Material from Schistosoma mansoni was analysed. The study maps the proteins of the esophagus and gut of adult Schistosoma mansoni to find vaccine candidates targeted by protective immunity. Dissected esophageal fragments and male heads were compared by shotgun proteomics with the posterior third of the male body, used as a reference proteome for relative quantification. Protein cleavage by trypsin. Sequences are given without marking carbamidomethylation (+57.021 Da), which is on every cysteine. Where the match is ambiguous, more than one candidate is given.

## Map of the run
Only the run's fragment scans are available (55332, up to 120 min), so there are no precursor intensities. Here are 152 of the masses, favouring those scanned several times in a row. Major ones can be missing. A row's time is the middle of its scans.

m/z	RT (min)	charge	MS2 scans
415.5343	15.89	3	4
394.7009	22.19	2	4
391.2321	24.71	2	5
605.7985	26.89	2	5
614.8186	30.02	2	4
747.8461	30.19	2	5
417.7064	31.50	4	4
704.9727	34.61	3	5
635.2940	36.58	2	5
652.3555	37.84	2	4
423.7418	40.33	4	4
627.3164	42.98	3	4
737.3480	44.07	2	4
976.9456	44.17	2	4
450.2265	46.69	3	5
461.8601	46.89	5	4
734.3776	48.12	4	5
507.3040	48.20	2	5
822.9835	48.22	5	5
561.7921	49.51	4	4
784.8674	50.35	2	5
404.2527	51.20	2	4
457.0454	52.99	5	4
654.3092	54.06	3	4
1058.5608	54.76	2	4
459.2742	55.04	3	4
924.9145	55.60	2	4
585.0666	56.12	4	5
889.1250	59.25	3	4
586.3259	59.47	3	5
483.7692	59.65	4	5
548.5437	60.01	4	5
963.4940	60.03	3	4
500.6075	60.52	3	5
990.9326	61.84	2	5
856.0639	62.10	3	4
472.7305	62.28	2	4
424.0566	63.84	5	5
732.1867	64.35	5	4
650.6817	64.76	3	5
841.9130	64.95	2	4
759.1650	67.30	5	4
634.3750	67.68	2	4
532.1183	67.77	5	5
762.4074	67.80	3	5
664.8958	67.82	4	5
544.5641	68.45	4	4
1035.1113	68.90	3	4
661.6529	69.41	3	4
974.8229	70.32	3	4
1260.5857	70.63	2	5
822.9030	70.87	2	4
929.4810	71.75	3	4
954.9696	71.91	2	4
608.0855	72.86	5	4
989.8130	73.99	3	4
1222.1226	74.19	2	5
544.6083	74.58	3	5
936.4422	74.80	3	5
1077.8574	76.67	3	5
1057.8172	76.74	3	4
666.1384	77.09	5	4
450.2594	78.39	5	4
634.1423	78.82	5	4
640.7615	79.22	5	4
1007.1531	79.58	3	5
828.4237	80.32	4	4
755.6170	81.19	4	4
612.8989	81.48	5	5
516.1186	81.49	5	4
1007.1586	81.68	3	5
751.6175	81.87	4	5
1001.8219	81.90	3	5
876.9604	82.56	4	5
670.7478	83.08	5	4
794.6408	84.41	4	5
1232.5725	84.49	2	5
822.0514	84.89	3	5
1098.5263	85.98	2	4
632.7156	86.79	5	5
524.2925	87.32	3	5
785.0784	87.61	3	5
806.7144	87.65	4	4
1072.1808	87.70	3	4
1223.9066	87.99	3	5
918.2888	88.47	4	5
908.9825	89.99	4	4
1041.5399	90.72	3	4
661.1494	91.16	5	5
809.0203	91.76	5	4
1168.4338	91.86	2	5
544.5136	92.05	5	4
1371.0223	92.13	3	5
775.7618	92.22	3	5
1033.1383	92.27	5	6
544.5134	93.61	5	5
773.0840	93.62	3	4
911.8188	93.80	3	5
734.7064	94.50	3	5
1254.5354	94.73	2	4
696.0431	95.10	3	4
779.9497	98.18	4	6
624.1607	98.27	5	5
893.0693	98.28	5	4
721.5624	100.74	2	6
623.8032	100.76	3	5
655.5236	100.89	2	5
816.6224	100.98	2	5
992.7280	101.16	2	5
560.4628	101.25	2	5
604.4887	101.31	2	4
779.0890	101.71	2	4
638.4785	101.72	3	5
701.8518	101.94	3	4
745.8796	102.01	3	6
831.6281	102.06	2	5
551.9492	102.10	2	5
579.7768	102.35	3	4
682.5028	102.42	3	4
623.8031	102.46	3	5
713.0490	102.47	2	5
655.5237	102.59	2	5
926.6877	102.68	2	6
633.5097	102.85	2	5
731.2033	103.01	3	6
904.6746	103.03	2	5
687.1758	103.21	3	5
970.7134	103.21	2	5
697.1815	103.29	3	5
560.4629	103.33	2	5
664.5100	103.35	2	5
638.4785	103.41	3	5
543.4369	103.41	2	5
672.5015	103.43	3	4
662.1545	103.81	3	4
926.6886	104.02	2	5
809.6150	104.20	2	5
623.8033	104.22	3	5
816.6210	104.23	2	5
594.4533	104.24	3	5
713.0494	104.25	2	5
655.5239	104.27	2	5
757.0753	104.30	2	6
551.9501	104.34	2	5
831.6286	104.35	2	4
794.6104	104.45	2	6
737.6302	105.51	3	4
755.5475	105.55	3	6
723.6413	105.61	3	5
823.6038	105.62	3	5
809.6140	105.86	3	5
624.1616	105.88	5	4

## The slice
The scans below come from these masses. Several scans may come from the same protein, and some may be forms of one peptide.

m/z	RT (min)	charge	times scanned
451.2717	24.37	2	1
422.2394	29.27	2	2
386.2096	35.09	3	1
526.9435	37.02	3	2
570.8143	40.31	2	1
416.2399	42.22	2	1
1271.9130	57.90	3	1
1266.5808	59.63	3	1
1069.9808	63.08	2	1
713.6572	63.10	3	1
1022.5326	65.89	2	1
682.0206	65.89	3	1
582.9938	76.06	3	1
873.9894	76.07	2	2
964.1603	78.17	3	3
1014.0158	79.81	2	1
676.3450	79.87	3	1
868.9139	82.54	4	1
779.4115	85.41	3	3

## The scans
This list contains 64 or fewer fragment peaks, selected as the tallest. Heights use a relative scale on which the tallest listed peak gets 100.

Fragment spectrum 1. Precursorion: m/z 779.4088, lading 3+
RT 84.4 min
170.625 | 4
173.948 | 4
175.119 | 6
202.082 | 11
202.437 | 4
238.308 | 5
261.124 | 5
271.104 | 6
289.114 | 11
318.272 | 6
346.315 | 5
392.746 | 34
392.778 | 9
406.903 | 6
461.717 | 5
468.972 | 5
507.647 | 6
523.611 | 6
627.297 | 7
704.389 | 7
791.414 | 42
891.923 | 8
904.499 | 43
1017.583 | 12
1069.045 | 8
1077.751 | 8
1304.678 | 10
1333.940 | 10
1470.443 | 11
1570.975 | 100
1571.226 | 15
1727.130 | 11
Candidate peptides: {"SNSIISATEAACLLLSVDETIK with an M+1 precursor": "high"}
From: T-complex protein 1 subunit eta (A0A3Q0KPW4)
Matched peaks: 202.082 b2; 271.104 b3-H2O; 289.114 b3; 704.389 y6; 791.414 y7; 904.499 y8; 1017.583 y9

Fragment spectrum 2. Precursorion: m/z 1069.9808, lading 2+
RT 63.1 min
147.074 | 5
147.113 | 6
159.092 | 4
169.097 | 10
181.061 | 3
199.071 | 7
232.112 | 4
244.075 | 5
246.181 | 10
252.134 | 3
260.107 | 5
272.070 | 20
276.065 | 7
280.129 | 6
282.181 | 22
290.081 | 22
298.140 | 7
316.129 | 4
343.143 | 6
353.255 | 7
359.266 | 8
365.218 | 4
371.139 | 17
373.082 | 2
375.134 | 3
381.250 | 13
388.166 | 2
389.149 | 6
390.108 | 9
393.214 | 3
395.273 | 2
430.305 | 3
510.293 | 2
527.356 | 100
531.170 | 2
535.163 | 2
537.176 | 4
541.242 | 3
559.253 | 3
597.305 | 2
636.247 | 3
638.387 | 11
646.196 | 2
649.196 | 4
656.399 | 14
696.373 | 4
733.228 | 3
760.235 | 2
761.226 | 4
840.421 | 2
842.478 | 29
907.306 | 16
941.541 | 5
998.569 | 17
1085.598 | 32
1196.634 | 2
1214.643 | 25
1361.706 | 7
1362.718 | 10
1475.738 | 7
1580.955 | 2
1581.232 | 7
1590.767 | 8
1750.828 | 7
Candidate peptides: {"ECVCDNFESGVWEPALVK": "very high"}
From: T-complex protein 1 subunit eta (A0A3Q0KPW4)
Matched peaks: 147.113 y1; 159.092 imm W; 169.097 internal PA; 232.112 internal CV-CO; 246.181 y2; 260.107 internal CV; 272.070 b2-H2O; 276.065 internal CD; 280.129 internal EPA-H2O; 282.181 internal PAL; 290.081 b2; 298.140 internal EPA; 316.129 internal WE; 359.266 y3; 371.139 b3-H2O; 375.134 internal VCD; 381.250 internal PALV; 389.149 b3; 390.108 internal CDN; 430.305 y4; 527.356 y5; 531.170 b4-H2O; 535.163 internal CVCD; 537.176 internal CDNF; 638.387 y6-H2O; 646.196 b5-H2O; 656.399 y6; 760.235 b6-H2O; 761.226 b6-NH3; 842.478 y7; 907.306 b7-H2O; 941.541 y8; 998.569 y9; 1085.598 y10; 1196.634 y11-H2O; 1214.643 y11; 1361.706 y12; 1362.718 y12+i; 1590.767 y14

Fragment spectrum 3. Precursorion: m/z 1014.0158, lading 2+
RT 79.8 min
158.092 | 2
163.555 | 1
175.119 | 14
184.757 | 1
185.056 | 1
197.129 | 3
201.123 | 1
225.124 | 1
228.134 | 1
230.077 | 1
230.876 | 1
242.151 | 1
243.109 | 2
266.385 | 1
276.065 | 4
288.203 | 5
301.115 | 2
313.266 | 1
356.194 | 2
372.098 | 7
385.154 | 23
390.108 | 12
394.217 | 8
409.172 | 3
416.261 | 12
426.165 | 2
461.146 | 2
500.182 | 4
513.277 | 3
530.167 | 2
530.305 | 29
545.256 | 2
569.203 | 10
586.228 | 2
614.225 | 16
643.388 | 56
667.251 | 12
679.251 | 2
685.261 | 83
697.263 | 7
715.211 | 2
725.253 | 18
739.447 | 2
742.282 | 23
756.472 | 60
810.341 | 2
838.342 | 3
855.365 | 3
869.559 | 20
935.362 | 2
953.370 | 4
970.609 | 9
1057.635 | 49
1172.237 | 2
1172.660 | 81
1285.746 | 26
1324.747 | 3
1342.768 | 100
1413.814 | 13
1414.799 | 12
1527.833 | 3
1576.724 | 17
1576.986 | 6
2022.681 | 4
Candidate peptides: {"[Gln->pyro-Glu]-QLCDNAGLDSTIILNQLR": "very high"}
From: T-complex protein 1 subunit eta (A0A3Q0KPW4)
Matched peaks: 158.092 y1-NH3; 175.119 y1; 197.129 a2; 225.124 b2; 228.134 internal LN; 230.077 internal DN; 242.151 internal QL; 243.109 internal NQ; 276.065 internal CD; 288.203 y2; 301.115 internal DNA; 356.194 internal LNQ; 385.154 b3; 390.108 internal CDN; 416.261 y3; 461.146 internal CDNA; 500.182 b4; 513.277 y4-NH3; 530.305 y4; 586.228 a5; 614.225 b5; 643.388 y5; 667.251 b6-H2O; 685.261 b6; 725.253 b7-NH3; 739.447 y6-NH3; 742.282 b7; 756.472 y6; 838.342 b8-NH3; 855.365 b8; 869.559 y7; 953.370 b9-NH3; 970.609 y8; 1057.635 y9; 1172.660 y10; 1285.746 y11; 1324.747 y12-H2O; 1342.768 y12; 1413.814 y13; 1527.833 y14

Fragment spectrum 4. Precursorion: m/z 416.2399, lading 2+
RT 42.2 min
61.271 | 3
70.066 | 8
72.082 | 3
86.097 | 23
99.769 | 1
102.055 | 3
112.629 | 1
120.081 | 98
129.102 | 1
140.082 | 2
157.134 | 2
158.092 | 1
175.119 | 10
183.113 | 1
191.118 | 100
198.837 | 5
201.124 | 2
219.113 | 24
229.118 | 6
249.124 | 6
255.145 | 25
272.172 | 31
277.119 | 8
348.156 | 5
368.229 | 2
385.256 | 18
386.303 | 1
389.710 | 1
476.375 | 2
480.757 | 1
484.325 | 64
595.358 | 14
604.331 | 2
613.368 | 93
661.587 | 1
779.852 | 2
Candidate peptides: {"AFEVIPR": "very high"}
From: T-complex protein 1 subunit eta (A0A3Q0KPW4)
Matched peaks: 70.066 imm P; 72.082 imm V; 86.097 imm L/I; 102.055 imm E; 120.081 imm F; 158.092 y1-NH3; 175.119 y1; 191.118 a2; 201.124 internal EV-CO; 219.113 b2; 229.118 internal EV; 249.124 internal FE-CO; 255.145 y2-NH3; 272.172 y2; 277.119 internal FE; 348.156 b3; 368.229 y3-NH3; 385.256 y3; 484.325 y4; 595.358 y5-H2O; 613.368 y5

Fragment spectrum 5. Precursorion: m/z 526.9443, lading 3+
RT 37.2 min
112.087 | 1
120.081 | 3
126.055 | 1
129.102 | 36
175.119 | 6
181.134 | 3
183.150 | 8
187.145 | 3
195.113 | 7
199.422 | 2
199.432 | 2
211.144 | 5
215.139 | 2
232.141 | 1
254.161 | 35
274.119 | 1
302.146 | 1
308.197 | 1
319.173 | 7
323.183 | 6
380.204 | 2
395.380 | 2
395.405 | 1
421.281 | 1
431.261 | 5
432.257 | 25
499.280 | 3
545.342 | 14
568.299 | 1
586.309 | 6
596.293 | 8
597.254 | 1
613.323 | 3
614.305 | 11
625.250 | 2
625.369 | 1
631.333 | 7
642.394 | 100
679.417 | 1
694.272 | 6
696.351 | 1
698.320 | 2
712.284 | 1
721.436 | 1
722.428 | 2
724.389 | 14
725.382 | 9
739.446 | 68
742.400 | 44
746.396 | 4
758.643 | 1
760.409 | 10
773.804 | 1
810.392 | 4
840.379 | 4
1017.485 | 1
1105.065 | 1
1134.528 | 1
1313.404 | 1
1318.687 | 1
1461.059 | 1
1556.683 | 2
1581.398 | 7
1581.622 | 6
Candidate peptides: {"RPS[Phospho]GFSKPPIIGSR": "very high"}
From: Smp_200240 (G4V5S1)
Matched peaks: 112.087 imm R-NH3; 120.081 imm F; 175.119 y1; 183.150 internal PI-CO; 195.113 internal PP; 211.144 internal PI; 254.161 b2; 302.146 y3-NH3; 308.197 internal PPI; 319.173 y3; 323.183 b3-H3PO4; 380.204 b4-H3PO4; 421.281 internal PPII; 432.257 y4; 545.342 y5; 597.254 a5; 614.305 b6-H3PO4; 625.250 b5; 625.369 y6-NH3; 642.394 y6; 694.272 b6-H2O; 712.284 b6; 721.436 y7-H2O; 722.428 y7-NH3; 739.446 y7; 742.400 b7-H3PO4; 840.379 b7

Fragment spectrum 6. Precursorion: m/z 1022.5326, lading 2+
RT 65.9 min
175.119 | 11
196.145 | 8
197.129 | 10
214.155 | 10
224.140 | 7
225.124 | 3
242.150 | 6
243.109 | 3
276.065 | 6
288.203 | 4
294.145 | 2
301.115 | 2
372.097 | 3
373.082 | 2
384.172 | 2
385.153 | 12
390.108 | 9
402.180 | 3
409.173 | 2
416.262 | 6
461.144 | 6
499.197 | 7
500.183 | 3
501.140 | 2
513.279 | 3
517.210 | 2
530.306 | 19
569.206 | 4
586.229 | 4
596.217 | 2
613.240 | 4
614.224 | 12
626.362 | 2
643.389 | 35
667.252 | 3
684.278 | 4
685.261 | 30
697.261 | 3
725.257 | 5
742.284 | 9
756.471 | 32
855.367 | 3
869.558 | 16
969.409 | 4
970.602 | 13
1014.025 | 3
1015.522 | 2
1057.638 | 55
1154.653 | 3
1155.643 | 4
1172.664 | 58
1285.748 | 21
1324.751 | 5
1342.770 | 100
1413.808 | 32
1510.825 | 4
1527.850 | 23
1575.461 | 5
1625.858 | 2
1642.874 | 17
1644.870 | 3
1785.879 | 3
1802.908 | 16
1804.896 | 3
Against scan 3, the neutral mass is about 17.03 Da heavier. Shared peaks include scan 3's y7, y8, y9, y10, y11, y12, y13 and y14. Moved by the same mass: scan 3's b2 to 242.150, b3 to 402.180, b4 to 517.210.
Candidate peptides: {"QLCDNAGLDSTIILNQLR": "very high"}
From: T-complex protein 1 subunit eta (A0A3Q0KPW4)
Matched peaks: 175.119 y1; 214.155 a2; 224.140 b2-H2O; 225.124 b2-NH3; 242.150 b2; 243.109 internal NQ; 276.065 internal CD; 288.203 y2; 301.115 internal DNA; 384.172 b3-H2O; 385.153 b3-NH3; 390.108 internal CDN; 402.180 b3; 416.262 y3; 461.144 internal CDNA; 499.197 b4-H2O; 500.183 b4-NH3; 513.279 y4-NH3; 517.210 b4; 530.306 y4; 613.240 b5-H2O; 614.224 b5-NH3; 626.362 y5-NH3; 643.389 y5; 684.278 b6-H2O; 685.261 b6-NH3; 742.284 b7-NH3; 756.471 y6; 855.367 b8-NH3; 869.558 y7; 969.409 b9-H2O; 970.602 y8; 1014.025 p-NH3(2+); 1057.638 y9; 1154.653 y10-H2O; 1155.643 y10-NH3; 1172.664 y10; 1285.748 y11; 1324.751 y12-H2O; 1342.770 y12; 1413.808 y13; 1510.825 y14-NH3; 1527.850 y14; 1625.858 y15-NH3; 1642.874 y15; 1785.879 y16-NH3; 1802.908 y16

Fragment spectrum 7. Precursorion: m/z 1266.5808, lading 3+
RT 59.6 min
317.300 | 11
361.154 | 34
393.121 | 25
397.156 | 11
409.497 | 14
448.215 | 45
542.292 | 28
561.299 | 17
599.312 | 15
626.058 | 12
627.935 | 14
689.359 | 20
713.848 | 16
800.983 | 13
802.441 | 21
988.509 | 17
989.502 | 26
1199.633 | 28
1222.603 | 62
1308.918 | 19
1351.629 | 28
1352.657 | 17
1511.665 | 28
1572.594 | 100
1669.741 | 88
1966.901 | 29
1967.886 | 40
Candidate peptides: {"TQMACGGSVQTTVHGLSDNALGTCESFGEIQIGSER": "high"}
From: T-complex protein 1 subunit eta (A0A3Q0KPW4)
Matched peaks: 361.154 b3; 448.215 y4; 561.299 y5; 689.359 y6; 802.441 y7; 988.509 y9; 1222.603 y11; 1351.629 y12; 1511.665 y13; 1669.741 y15; 1967.886 y18

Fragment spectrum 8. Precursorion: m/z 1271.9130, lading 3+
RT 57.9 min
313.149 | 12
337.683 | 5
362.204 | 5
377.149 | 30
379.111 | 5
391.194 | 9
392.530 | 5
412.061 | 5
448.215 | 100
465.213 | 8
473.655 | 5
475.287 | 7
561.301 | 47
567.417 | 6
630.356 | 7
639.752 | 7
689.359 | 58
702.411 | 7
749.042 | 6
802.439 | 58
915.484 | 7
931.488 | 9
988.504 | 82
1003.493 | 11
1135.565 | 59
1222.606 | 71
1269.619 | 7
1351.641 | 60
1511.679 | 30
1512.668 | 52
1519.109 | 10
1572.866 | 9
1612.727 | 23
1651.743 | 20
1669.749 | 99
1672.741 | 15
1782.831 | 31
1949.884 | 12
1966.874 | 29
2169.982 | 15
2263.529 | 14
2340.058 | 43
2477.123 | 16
Against scan 7, the neutral mass is about 16.00 Da heavier. The peaks in common include that scan's y5, y6, y7, y9, y11, y12, y13 and y15. Moved by the same mass: scan 7's b3 to 377.149.
Candidate peptides: {"TQM[Oxidation]ACGGSVQTTVHGLSDNALGTCESFGEIQIGSER": "very high"}
From: T-complex protein 1 subunit eta (A0A3Q0KPW4)
Matched peaks: 313.149 b3-CH4SO; 377.149 b3; 379.111 internal M[Oxidation]AC; 391.194 y3; 448.215 y4; 561.301 y5; 689.359 y6; 802.439 y7; 931.488 y8; 988.504 y9; 1135.565 y10; 1222.606 y11; 1351.641 y12; 1511.679 y13; 1612.727 y14; 1651.743 y15-H2O; 1669.749 y15; 1782.831 y16; 1949.884 y18-H2O; 2169.982 y20; 2340.058 y22; 2477.123 y23

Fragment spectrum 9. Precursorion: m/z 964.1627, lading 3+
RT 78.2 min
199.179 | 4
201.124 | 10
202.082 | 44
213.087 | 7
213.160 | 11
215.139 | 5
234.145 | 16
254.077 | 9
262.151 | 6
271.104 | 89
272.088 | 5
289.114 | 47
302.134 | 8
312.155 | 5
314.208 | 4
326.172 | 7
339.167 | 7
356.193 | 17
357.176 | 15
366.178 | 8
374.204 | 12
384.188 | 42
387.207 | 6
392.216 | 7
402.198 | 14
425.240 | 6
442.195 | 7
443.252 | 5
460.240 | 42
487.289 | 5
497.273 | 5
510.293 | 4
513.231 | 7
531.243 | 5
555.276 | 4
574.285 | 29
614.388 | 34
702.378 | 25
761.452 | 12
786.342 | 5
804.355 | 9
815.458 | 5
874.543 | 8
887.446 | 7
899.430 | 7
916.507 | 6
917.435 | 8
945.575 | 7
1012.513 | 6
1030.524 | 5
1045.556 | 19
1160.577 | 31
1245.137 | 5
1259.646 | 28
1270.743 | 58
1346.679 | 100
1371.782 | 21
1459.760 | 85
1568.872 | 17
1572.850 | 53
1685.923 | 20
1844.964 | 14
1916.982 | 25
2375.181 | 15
Candidate peptides: {"SNSIISATEAACLLLSVDETIKNPESK": "very high"}
From: T-complex protein 1 subunit eta (A0A3Q0KPW4)
Matched peaks: 201.124 internal SI; 202.082 b2; 215.139 internal TI; 234.145 y2; 271.104 b3-H2O; 272.088 b3-NH3; 289.114 b3; 302.134 internal ATE; 314.208 internal SII; 374.204 a4; 384.188 b4-H2O; 387.207 internal CLL; 402.198 b4; 460.240 y4; 497.273 b5-H2O; 574.285 y5; 702.378 y6; 815.458 y7; 916.507 y8; 1045.556 y9; 1160.577 y10; 1245.137 y23(2+); 1259.646 y11; 1346.679 y12; 1459.760 y13; 1572.850 y14; 1685.923 y15; 1916.982 y17

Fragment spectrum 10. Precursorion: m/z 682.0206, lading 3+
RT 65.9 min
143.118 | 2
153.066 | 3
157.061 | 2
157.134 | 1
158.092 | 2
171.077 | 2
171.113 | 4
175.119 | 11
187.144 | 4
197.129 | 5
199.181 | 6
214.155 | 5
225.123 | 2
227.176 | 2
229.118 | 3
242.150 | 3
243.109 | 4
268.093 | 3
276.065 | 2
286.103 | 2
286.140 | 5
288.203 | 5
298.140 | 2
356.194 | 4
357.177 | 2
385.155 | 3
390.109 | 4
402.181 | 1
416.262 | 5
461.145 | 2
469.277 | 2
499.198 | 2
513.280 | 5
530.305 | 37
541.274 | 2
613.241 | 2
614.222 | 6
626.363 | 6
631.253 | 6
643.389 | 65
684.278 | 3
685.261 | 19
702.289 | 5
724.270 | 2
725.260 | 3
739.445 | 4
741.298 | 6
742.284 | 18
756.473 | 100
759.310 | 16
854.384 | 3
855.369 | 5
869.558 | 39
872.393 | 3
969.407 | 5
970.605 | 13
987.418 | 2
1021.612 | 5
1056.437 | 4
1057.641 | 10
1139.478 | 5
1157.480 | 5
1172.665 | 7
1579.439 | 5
Same neutral mass as scan 6, in a different charge state and at about the same time. The peaks in common include that scan's y3, y4, y5, y6, y7, y8, y9 and y10.
Candidate peptides: {"QLCDNAGLDSTIILNQLR": "very high"}
From: T-complex protein 1 subunit eta (A0A3Q0KPW4)
Matched peaks: 143.118 internal GL-CO; 158.092 y1-NH3; 171.113 internal GL; 175.119 y1; 199.181 internal II-CO; 214.155 a2; 225.123 b2-NH3; 227.176 internal II; 229.118 internal LD; 242.150 b2; 243.109 internal NQ; 276.065 internal CD; 286.140 internal GLD; 288.203 y2; 356.194 internal LNQ; 357.177 internal AGLD; 385.155 b3-NH3; 390.109 internal CDN; 402.181 b3; 416.262 y3; 461.145 internal CDNA; 469.277 internal ILNQ; 499.198 b4-H2O; 513.280 y4-NH3; 530.305 y4; 613.241 b5-H2O; 614.222 b5-NH3; 626.363 y5-NH3; 631.253 b5; 643.389 y5; 684.278 b6-H2O; 685.261 b6-NH3; 702.289 b6; 739.445 y6-NH3; 741.298 b7-H2O; 742.284 b7-NH3; 756.473 y6; 759.310 b7; 854.384 b8-H2O; 855.369 b8-NH3; 869.558 y7; 872.393 b8; 969.407 b9-H2O; 970.605 y8; 987.418 b9; 1056.437 b10-H2O; 1057.641 y9; 1157.480 b11-H2O; 1172.665 y10

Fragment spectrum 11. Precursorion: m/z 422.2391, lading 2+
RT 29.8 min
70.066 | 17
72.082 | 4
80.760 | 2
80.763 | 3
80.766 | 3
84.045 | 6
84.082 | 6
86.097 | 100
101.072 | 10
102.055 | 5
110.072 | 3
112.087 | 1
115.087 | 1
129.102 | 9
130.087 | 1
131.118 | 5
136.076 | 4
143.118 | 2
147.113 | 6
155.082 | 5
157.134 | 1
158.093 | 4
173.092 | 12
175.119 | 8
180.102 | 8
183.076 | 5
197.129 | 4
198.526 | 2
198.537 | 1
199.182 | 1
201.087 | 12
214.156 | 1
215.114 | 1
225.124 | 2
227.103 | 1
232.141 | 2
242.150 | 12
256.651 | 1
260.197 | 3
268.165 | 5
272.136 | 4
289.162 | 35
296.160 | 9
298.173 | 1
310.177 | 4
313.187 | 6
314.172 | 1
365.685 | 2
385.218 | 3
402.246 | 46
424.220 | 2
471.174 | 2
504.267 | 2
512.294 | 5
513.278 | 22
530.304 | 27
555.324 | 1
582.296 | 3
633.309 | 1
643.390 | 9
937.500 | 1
Candidate peptides: {"EALQIGGR": "very high"}
From: T-complex protein 1 subunit eta (A0A3Q0KPW4)
Matched peaks: 84.045 imm E-H2O; 86.097 imm L/I; 101.072 imm Q; 102.055 a1; 112.087 imm R-NH3; 158.093 y1-NH3; 173.092 a2; 175.119 y1; 183.076 b2-H2O; 201.087 b2; 214.156 internal LQ-CO; 215.114 y2-NH3; 232.141 y2; 242.150 internal LQ; 272.136 y3-NH3; 289.162 y3; 296.160 b3-H2O; 313.187 internal ALQ; 314.172 b3; 385.218 y4-NH3; 402.246 y4; 424.220 b4-H2O; 513.278 y5-NH3; 530.304 y5; 643.390 y6

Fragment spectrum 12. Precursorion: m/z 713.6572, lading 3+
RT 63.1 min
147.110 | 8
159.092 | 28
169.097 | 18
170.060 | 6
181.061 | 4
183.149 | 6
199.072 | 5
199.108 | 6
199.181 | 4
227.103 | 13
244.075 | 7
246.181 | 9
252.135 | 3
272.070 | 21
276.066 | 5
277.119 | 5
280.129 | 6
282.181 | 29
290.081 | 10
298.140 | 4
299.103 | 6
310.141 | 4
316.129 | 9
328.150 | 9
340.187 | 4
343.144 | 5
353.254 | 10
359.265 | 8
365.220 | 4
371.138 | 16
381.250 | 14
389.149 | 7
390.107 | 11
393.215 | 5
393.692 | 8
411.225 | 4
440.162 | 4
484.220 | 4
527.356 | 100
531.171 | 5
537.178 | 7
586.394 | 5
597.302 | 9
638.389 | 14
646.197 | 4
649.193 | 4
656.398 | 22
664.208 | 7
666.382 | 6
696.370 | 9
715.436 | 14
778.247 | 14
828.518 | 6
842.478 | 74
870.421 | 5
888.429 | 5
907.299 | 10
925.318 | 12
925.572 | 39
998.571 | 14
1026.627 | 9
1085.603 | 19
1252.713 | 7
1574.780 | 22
Same neutral mass as scan 2, in a different charge state and at about the same time. The peaks in common include that scan's y1, y2, y3, y5, y6, y7, y9 and y10.
Candidate peptides: {"ECVCDNFESGVWEPALVK": "very high"}
From: T-complex protein 1 subunit eta (A0A3Q0KPW4)
Matched peaks: 147.110 y1; 159.092 imm W; 169.097 internal PA; 199.108 internal EP-CO; 227.103 internal EP; 246.181 y2; 272.070 b2-H2O; 276.066 internal CD; 277.119 internal FE; 280.129 internal EPA-H2O; 282.181 internal PAL; 290.081 b2; 298.140 internal EPA; 316.129 internal WE; 359.265 y3; 371.138 b3-H2O; 381.250 internal PALV; 389.149 b3; 390.107 internal CDN; 411.225 internal EPAL; 484.220 internal WEPA; 527.356 y5; 531.171 b4-H2O; 537.178 internal CDNF; 638.389 y6-H2O; 646.197 b5-H2O; 656.398 y6; 664.208 b5; 778.247 b6; 842.478 y7; 907.299 b7-H2O; 925.318 b7; 998.571 y9; 1085.603 y10
Another precursor seems to contribute: EKSEAELTPETPLEAALALK [z=3] - 586.394 y6; 715.436 y7; 828.518 y8; 888.429 b8; 925.572 y9; 1026.627 y10; 1252.713 y12

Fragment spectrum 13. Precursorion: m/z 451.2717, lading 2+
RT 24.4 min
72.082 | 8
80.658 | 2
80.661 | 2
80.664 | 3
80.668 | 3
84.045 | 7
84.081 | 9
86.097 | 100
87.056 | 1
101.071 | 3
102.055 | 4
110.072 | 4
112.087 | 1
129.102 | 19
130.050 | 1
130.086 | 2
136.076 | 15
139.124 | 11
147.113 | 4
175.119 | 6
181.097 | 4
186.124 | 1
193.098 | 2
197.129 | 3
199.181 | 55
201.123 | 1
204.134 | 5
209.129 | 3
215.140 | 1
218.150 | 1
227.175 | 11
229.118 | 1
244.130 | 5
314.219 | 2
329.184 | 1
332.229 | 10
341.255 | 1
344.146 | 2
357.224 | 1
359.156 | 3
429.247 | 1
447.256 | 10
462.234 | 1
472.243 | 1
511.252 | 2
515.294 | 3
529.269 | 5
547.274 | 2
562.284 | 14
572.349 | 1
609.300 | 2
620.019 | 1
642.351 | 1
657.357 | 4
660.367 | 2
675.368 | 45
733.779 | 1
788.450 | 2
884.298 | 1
Candidate peptides: {"LIIDDKGK": "very high"}
From: T-complex protein 1 subunit eta (A0A3Q0KPW4)
Matched peaks: 84.081 imm K-NH3; 86.097 imm L/I; 129.102 y1-H2O; 130.086 y1-NH3; 147.113 y1; 186.124 y2-H2O; 199.181 a2; 201.123 internal ID-CO; 204.134 y2; 227.175 b2; 229.118 internal ID; 244.130 internal DK; 314.219 y3-H2O; 329.184 y6-H2O(2+); 332.229 y3; 344.146 internal IDD; 359.156 internal DDK; 429.247 y4-H2O; 447.256 y4; 472.243 internal IDDK; 562.284 y5; 657.357 y6-H2O; 675.368 y6; 788.450 y7

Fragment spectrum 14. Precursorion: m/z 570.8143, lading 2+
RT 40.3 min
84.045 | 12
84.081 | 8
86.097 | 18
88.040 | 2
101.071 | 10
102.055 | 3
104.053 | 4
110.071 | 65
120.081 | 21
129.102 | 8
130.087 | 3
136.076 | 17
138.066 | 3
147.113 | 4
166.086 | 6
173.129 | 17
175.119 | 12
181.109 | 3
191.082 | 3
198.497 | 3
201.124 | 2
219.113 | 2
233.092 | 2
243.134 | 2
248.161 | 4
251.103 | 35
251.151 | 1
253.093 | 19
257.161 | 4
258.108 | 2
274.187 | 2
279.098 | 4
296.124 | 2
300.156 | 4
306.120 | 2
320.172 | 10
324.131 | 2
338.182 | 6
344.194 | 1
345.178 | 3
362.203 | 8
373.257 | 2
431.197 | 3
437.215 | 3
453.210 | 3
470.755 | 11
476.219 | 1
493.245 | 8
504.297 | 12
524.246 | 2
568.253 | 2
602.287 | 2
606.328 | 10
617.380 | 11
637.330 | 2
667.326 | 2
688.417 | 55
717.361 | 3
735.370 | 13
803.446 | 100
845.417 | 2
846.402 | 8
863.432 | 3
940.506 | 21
Candidate peptides: {"SLHDAIMVVR": "very high"}
From: T-complex protein 1 subunit eta (A0A3Q0KPW4)
Matched peaks: 86.097 imm L/I; 88.040 imm D; 104.053 imm M; 110.071 imm H; 173.129 a2; 175.119 y1; 201.124 b2; 251.151 internal LH; 253.093 internal HD; 257.161 y2-NH3; 274.187 y2; 300.156 internal DAI; 320.172 b3-H2O; 324.131 internal HDA; 338.182 b3; 373.257 y3; 431.197 internal DAIM; 437.215 internal LHDA; 453.210 b4; 470.755 y8(2+); 504.297 y4; 524.246 b5; 617.380 y5; 637.330 b6; 688.417 y6; 803.446 y7; 940.506 y8
Another precursor seems to contribute: DYQELMNTK [z=2] - 147.113 y1; 248.161 y2; 279.098 b2; 362.203 y3; 493.245 y4; 606.328 y5; 735.370 y6; 863.432 y7

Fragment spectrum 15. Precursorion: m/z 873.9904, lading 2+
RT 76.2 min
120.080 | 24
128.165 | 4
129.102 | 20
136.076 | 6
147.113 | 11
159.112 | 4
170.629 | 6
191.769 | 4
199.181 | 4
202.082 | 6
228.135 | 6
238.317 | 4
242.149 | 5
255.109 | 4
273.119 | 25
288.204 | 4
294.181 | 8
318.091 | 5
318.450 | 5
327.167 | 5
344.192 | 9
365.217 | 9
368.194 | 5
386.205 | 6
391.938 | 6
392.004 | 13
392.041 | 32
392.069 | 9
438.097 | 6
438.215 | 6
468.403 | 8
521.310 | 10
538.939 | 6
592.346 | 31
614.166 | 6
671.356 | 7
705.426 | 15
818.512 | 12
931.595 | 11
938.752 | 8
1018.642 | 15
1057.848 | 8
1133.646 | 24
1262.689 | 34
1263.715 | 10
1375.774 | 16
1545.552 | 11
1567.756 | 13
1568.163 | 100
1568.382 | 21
Candidate peptides: {"VSGGALEDSLLIAGVAFK": "very high"}
From: T-complex protein 1 subunit eta (A0A3Q0KPW4)
Matched peaks: 120.080 imm F; 129.102 y1-H2O; 147.113 y1; 159.112 a2; 202.082 internal SGG; 228.135 internal AGV; 242.149 internal GAL; 273.119 internal SGGA; 294.181 y2; 365.217 y3; 521.310 y5; 592.346 y6; 705.426 y7; 818.512 y8; 931.595 y9; 1018.642 y10; 1133.646 y11; 1262.689 y12; 1375.774 y13

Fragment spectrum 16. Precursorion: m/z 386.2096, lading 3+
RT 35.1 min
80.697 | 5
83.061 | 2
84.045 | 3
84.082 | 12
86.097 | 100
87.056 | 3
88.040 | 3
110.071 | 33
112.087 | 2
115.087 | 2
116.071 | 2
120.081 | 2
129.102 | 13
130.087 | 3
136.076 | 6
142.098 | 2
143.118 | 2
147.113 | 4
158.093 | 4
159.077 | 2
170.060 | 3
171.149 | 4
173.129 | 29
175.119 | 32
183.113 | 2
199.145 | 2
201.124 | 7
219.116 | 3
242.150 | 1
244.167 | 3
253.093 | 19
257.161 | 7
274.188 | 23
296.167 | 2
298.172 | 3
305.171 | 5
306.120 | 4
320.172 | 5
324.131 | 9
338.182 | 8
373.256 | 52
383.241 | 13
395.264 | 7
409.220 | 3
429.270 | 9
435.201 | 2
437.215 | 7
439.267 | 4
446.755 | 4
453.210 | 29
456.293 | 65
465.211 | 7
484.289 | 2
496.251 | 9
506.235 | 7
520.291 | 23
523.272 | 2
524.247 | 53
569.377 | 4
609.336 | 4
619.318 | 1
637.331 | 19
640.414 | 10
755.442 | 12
Relative to scan 14, the neutral mass is about 15.99 Da heavier. The peaks in common include scan 14's b2, b3, b4, b5, b6, y1, y2 and y3. Shifted by that mass: that scan's y4 to 520.291.
Candidate peptides: {"SLHDAIM[Oxidation]VVR": "very high"}
From: T-complex protein 1 subunit eta (A0A3Q0KPW4)
Matched peaks: 86.097 imm L/I; 88.040 imm D; 110.071 imm H; 112.087 imm R-NH3; 158.093 y1-NH3; 171.149 internal VV-CO; 173.129 a2; 175.119 y1; 183.113 b2-H2O; 199.145 internal VV; 201.124 b2; 253.093 internal HD; 257.161 y2-NH3; 274.188 y2; 320.172 b3-H2O; 324.131 internal HDA; 338.182 b3; 373.256 y3; 435.201 b4-H2O; 437.215 internal LHDA; 453.210 b4; 456.293 y4-CH4SO; 496.251 a5; 506.235 b5-H2O; 520.291 y4; 524.247 b5; 569.377 y5-CH4SO; 609.336 a6; 619.318 b6-H2O; 637.331 b6; 640.414 y6-CH4SO; 755.442 y7-CH4SO

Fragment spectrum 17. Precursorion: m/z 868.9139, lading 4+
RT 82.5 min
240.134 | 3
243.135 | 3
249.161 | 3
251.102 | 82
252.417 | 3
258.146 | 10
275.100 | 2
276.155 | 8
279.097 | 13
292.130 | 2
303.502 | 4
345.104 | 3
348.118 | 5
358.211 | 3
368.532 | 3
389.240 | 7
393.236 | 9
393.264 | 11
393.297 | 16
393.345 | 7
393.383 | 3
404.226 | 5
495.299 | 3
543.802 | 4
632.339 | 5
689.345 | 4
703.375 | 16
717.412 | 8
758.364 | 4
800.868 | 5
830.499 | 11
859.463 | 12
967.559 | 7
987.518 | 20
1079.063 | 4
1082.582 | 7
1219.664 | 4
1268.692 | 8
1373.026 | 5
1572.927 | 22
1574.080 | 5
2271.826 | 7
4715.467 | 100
Candidate peptides: {"DYSADCLAHNLTYQFLYESVDHIGASIIEK": "high"}
From: Smp_200240 (G4V5S1)
Matched peaks: 251.102 a2; 258.146 y2-H2O; 276.155 y2; 279.097 b2; 348.118 b3-H2O; 389.240 y3; 717.412 y7; 830.499 y8; 967.559 y9; 1082.582 y10; 1268.692 y12
Another precursor seems to contribute: MASGELFDVLVIGGGATGAGVALDAASR [z=3] - 404.226 y4; 632.339 y6; 703.375 y7; 859.463 y9; 987.518 y11

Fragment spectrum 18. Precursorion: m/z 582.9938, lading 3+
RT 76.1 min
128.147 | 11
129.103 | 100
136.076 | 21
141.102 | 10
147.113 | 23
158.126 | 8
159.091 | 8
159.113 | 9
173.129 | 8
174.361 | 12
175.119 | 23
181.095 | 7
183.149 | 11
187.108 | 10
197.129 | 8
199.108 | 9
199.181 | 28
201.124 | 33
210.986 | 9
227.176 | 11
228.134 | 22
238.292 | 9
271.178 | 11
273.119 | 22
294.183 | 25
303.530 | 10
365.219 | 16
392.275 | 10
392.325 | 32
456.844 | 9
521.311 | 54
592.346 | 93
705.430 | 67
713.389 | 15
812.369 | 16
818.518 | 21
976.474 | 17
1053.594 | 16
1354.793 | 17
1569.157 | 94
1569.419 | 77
Same neutral mass as scan 15, in a different charge state and at about the same time. The peaks in common include scan 15's y1, y2, y3, y5, y6, y7 and y8.
Candidate peptides: {"VSGGALEDSLLIAGVAFK": "high"}
From: T-complex protein 1 subunit eta (A0A3Q0KPW4)
Matched peaks: 129.103 y1-H2O; 147.113 y1; 159.113 a2; 187.108 b2; 228.134 internal AGV; 273.119 internal SGGA; 294.183 y2; 365.219 y3; 521.311 y5; 592.346 y6; 705.430 y7; 818.518 y8

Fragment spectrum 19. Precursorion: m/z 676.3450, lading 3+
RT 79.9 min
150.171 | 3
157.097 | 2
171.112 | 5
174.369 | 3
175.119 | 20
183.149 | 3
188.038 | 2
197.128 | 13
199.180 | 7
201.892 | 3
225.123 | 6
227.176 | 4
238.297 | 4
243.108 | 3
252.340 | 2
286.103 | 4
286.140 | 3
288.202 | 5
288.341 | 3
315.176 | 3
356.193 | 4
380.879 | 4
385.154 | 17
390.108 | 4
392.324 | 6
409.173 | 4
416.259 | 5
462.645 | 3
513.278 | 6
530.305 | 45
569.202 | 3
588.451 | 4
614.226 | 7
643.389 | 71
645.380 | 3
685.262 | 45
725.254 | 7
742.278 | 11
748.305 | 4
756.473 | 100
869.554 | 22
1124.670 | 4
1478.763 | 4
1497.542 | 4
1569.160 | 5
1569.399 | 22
Same neutral mass as scan 3, in a different charge state and at about the same time. Recurring here: that scan's b7, y1, y2, y3, y4, y5, y6 and y7.
Candidate peptides: {"[Gln->pyro-Glu]-QLCDNAGLDSTIILNQLR": "very high"}
From: T-complex protein 1 subunit eta (A0A3Q0KPW4)
Matched peaks: 171.112 internal GL; 175.119 y1; 197.128 a2; 199.180 internal II-CO; 225.123 b2; 227.176 internal II; 243.108 internal NQ; 286.140 internal GLD; 288.202 y2; 356.193 internal LNQ; 385.154 b3; 390.108 internal CDN; 416.259 y3; 513.278 y4-NH3; 530.305 y4; 614.226 b5; 643.389 y5; 685.262 b6; 725.254 b7-NH3; 742.278 b7; 756.473 y6; 869.554 y7

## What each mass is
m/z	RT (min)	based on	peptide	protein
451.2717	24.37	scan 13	LIIDDKGK	T-complex protein 1 subunit eta (A0A3Q0KPW4)
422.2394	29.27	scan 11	EALQIGGR	T-complex protein 1 subunit eta (A0A3Q0KPW4)
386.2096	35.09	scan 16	SLHDAIM[Oxidation]VVR	T-complex protein 1 subunit eta (A0A3Q0KPW4)
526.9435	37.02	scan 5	RPS[Phospho]GFSKPPIIGSR	Smp_200240 (G4V5S1)
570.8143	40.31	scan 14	SLHDAIMVVR	T-complex protein 1 subunit eta (A0A3Q0KPW4)
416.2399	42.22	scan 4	AFEVIPR	T-complex protein 1 subunit eta (A0A3Q0KPW4)
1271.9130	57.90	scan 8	TQM[Oxidation]ACGGSVQTTVHGLSDNALGTCESFGEIQIGSER	T-complex protein 1 subunit eta (A0A3Q0KPW4)
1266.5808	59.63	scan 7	TQMACGGSVQTTVHGLSDNALGTCESFGEIQIGSER	T-complex protein 1 subunit eta (A0A3Q0KPW4)
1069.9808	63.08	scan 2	ECVCDNFESGVWEPALVK	T-complex protein 1 subunit eta (A0A3Q0KPW4)
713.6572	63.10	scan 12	ECVCDNFESGVWEPALVK	T-complex protein 1 subunit eta (A0A3Q0KPW4)
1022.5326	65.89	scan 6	QLCDNAGLDSTIILNQLR	T-complex protein 1 subunit eta (A0A3Q0KPW4)
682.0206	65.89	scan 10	QLCDNAGLDSTIILNQLR	T-complex protein 1 subunit eta (A0A3Q0KPW4)
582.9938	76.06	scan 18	VSGGALEDSLLIAGVAFK	T-complex protein 1 subunit eta (A0A3Q0KPW4)
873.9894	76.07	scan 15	VSGGALEDSLLIAGVAFK	T-complex protein 1 subunit eta (A0A3Q0KPW4)
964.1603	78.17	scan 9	SNSIISATEAACLLLSVDETIKNPESK	T-complex protein 1 subunit eta (A0A3Q0KPW4)
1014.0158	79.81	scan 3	[Gln->pyro-Glu]-QLCDNAGLDSTIILNQLR	T-complex protein 1 subunit eta (A0A3Q0KPW4)
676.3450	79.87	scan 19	[Gln->pyro-Glu]-QLCDNAGLDSTIILNQLR	T-complex protein 1 subunit eta (A0A3Q0KPW4)
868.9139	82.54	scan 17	DYSADCLAHNLTYQFLYESVDHIGASIIEK	Smp_200240 (G4V5S1)
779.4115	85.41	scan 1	SNSIISATEAACLLLSVDETIK with an M+1 precursor	T-complex protein 1 subunit eta (A0A3Q0KPW4)

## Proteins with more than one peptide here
- Scans 1, 2, 3, 4, 6, 7, 8, 9, 10, 11, 12, 13, 14, 15, 16, 18 and 19: 10 peptides of T-complex protein 1 subunit eta (A0A3Q0KPW4). These scans cover residues 49-56, 201-218, 323-358, 389-398, 424-431, 442-466 and 483-527 of its 542 residues.
- Scans 5 and 17: 2 peptides of Smp_200240 (G4V5S1). These scans cover residues 5-18 and 92-121 of its 174 residues.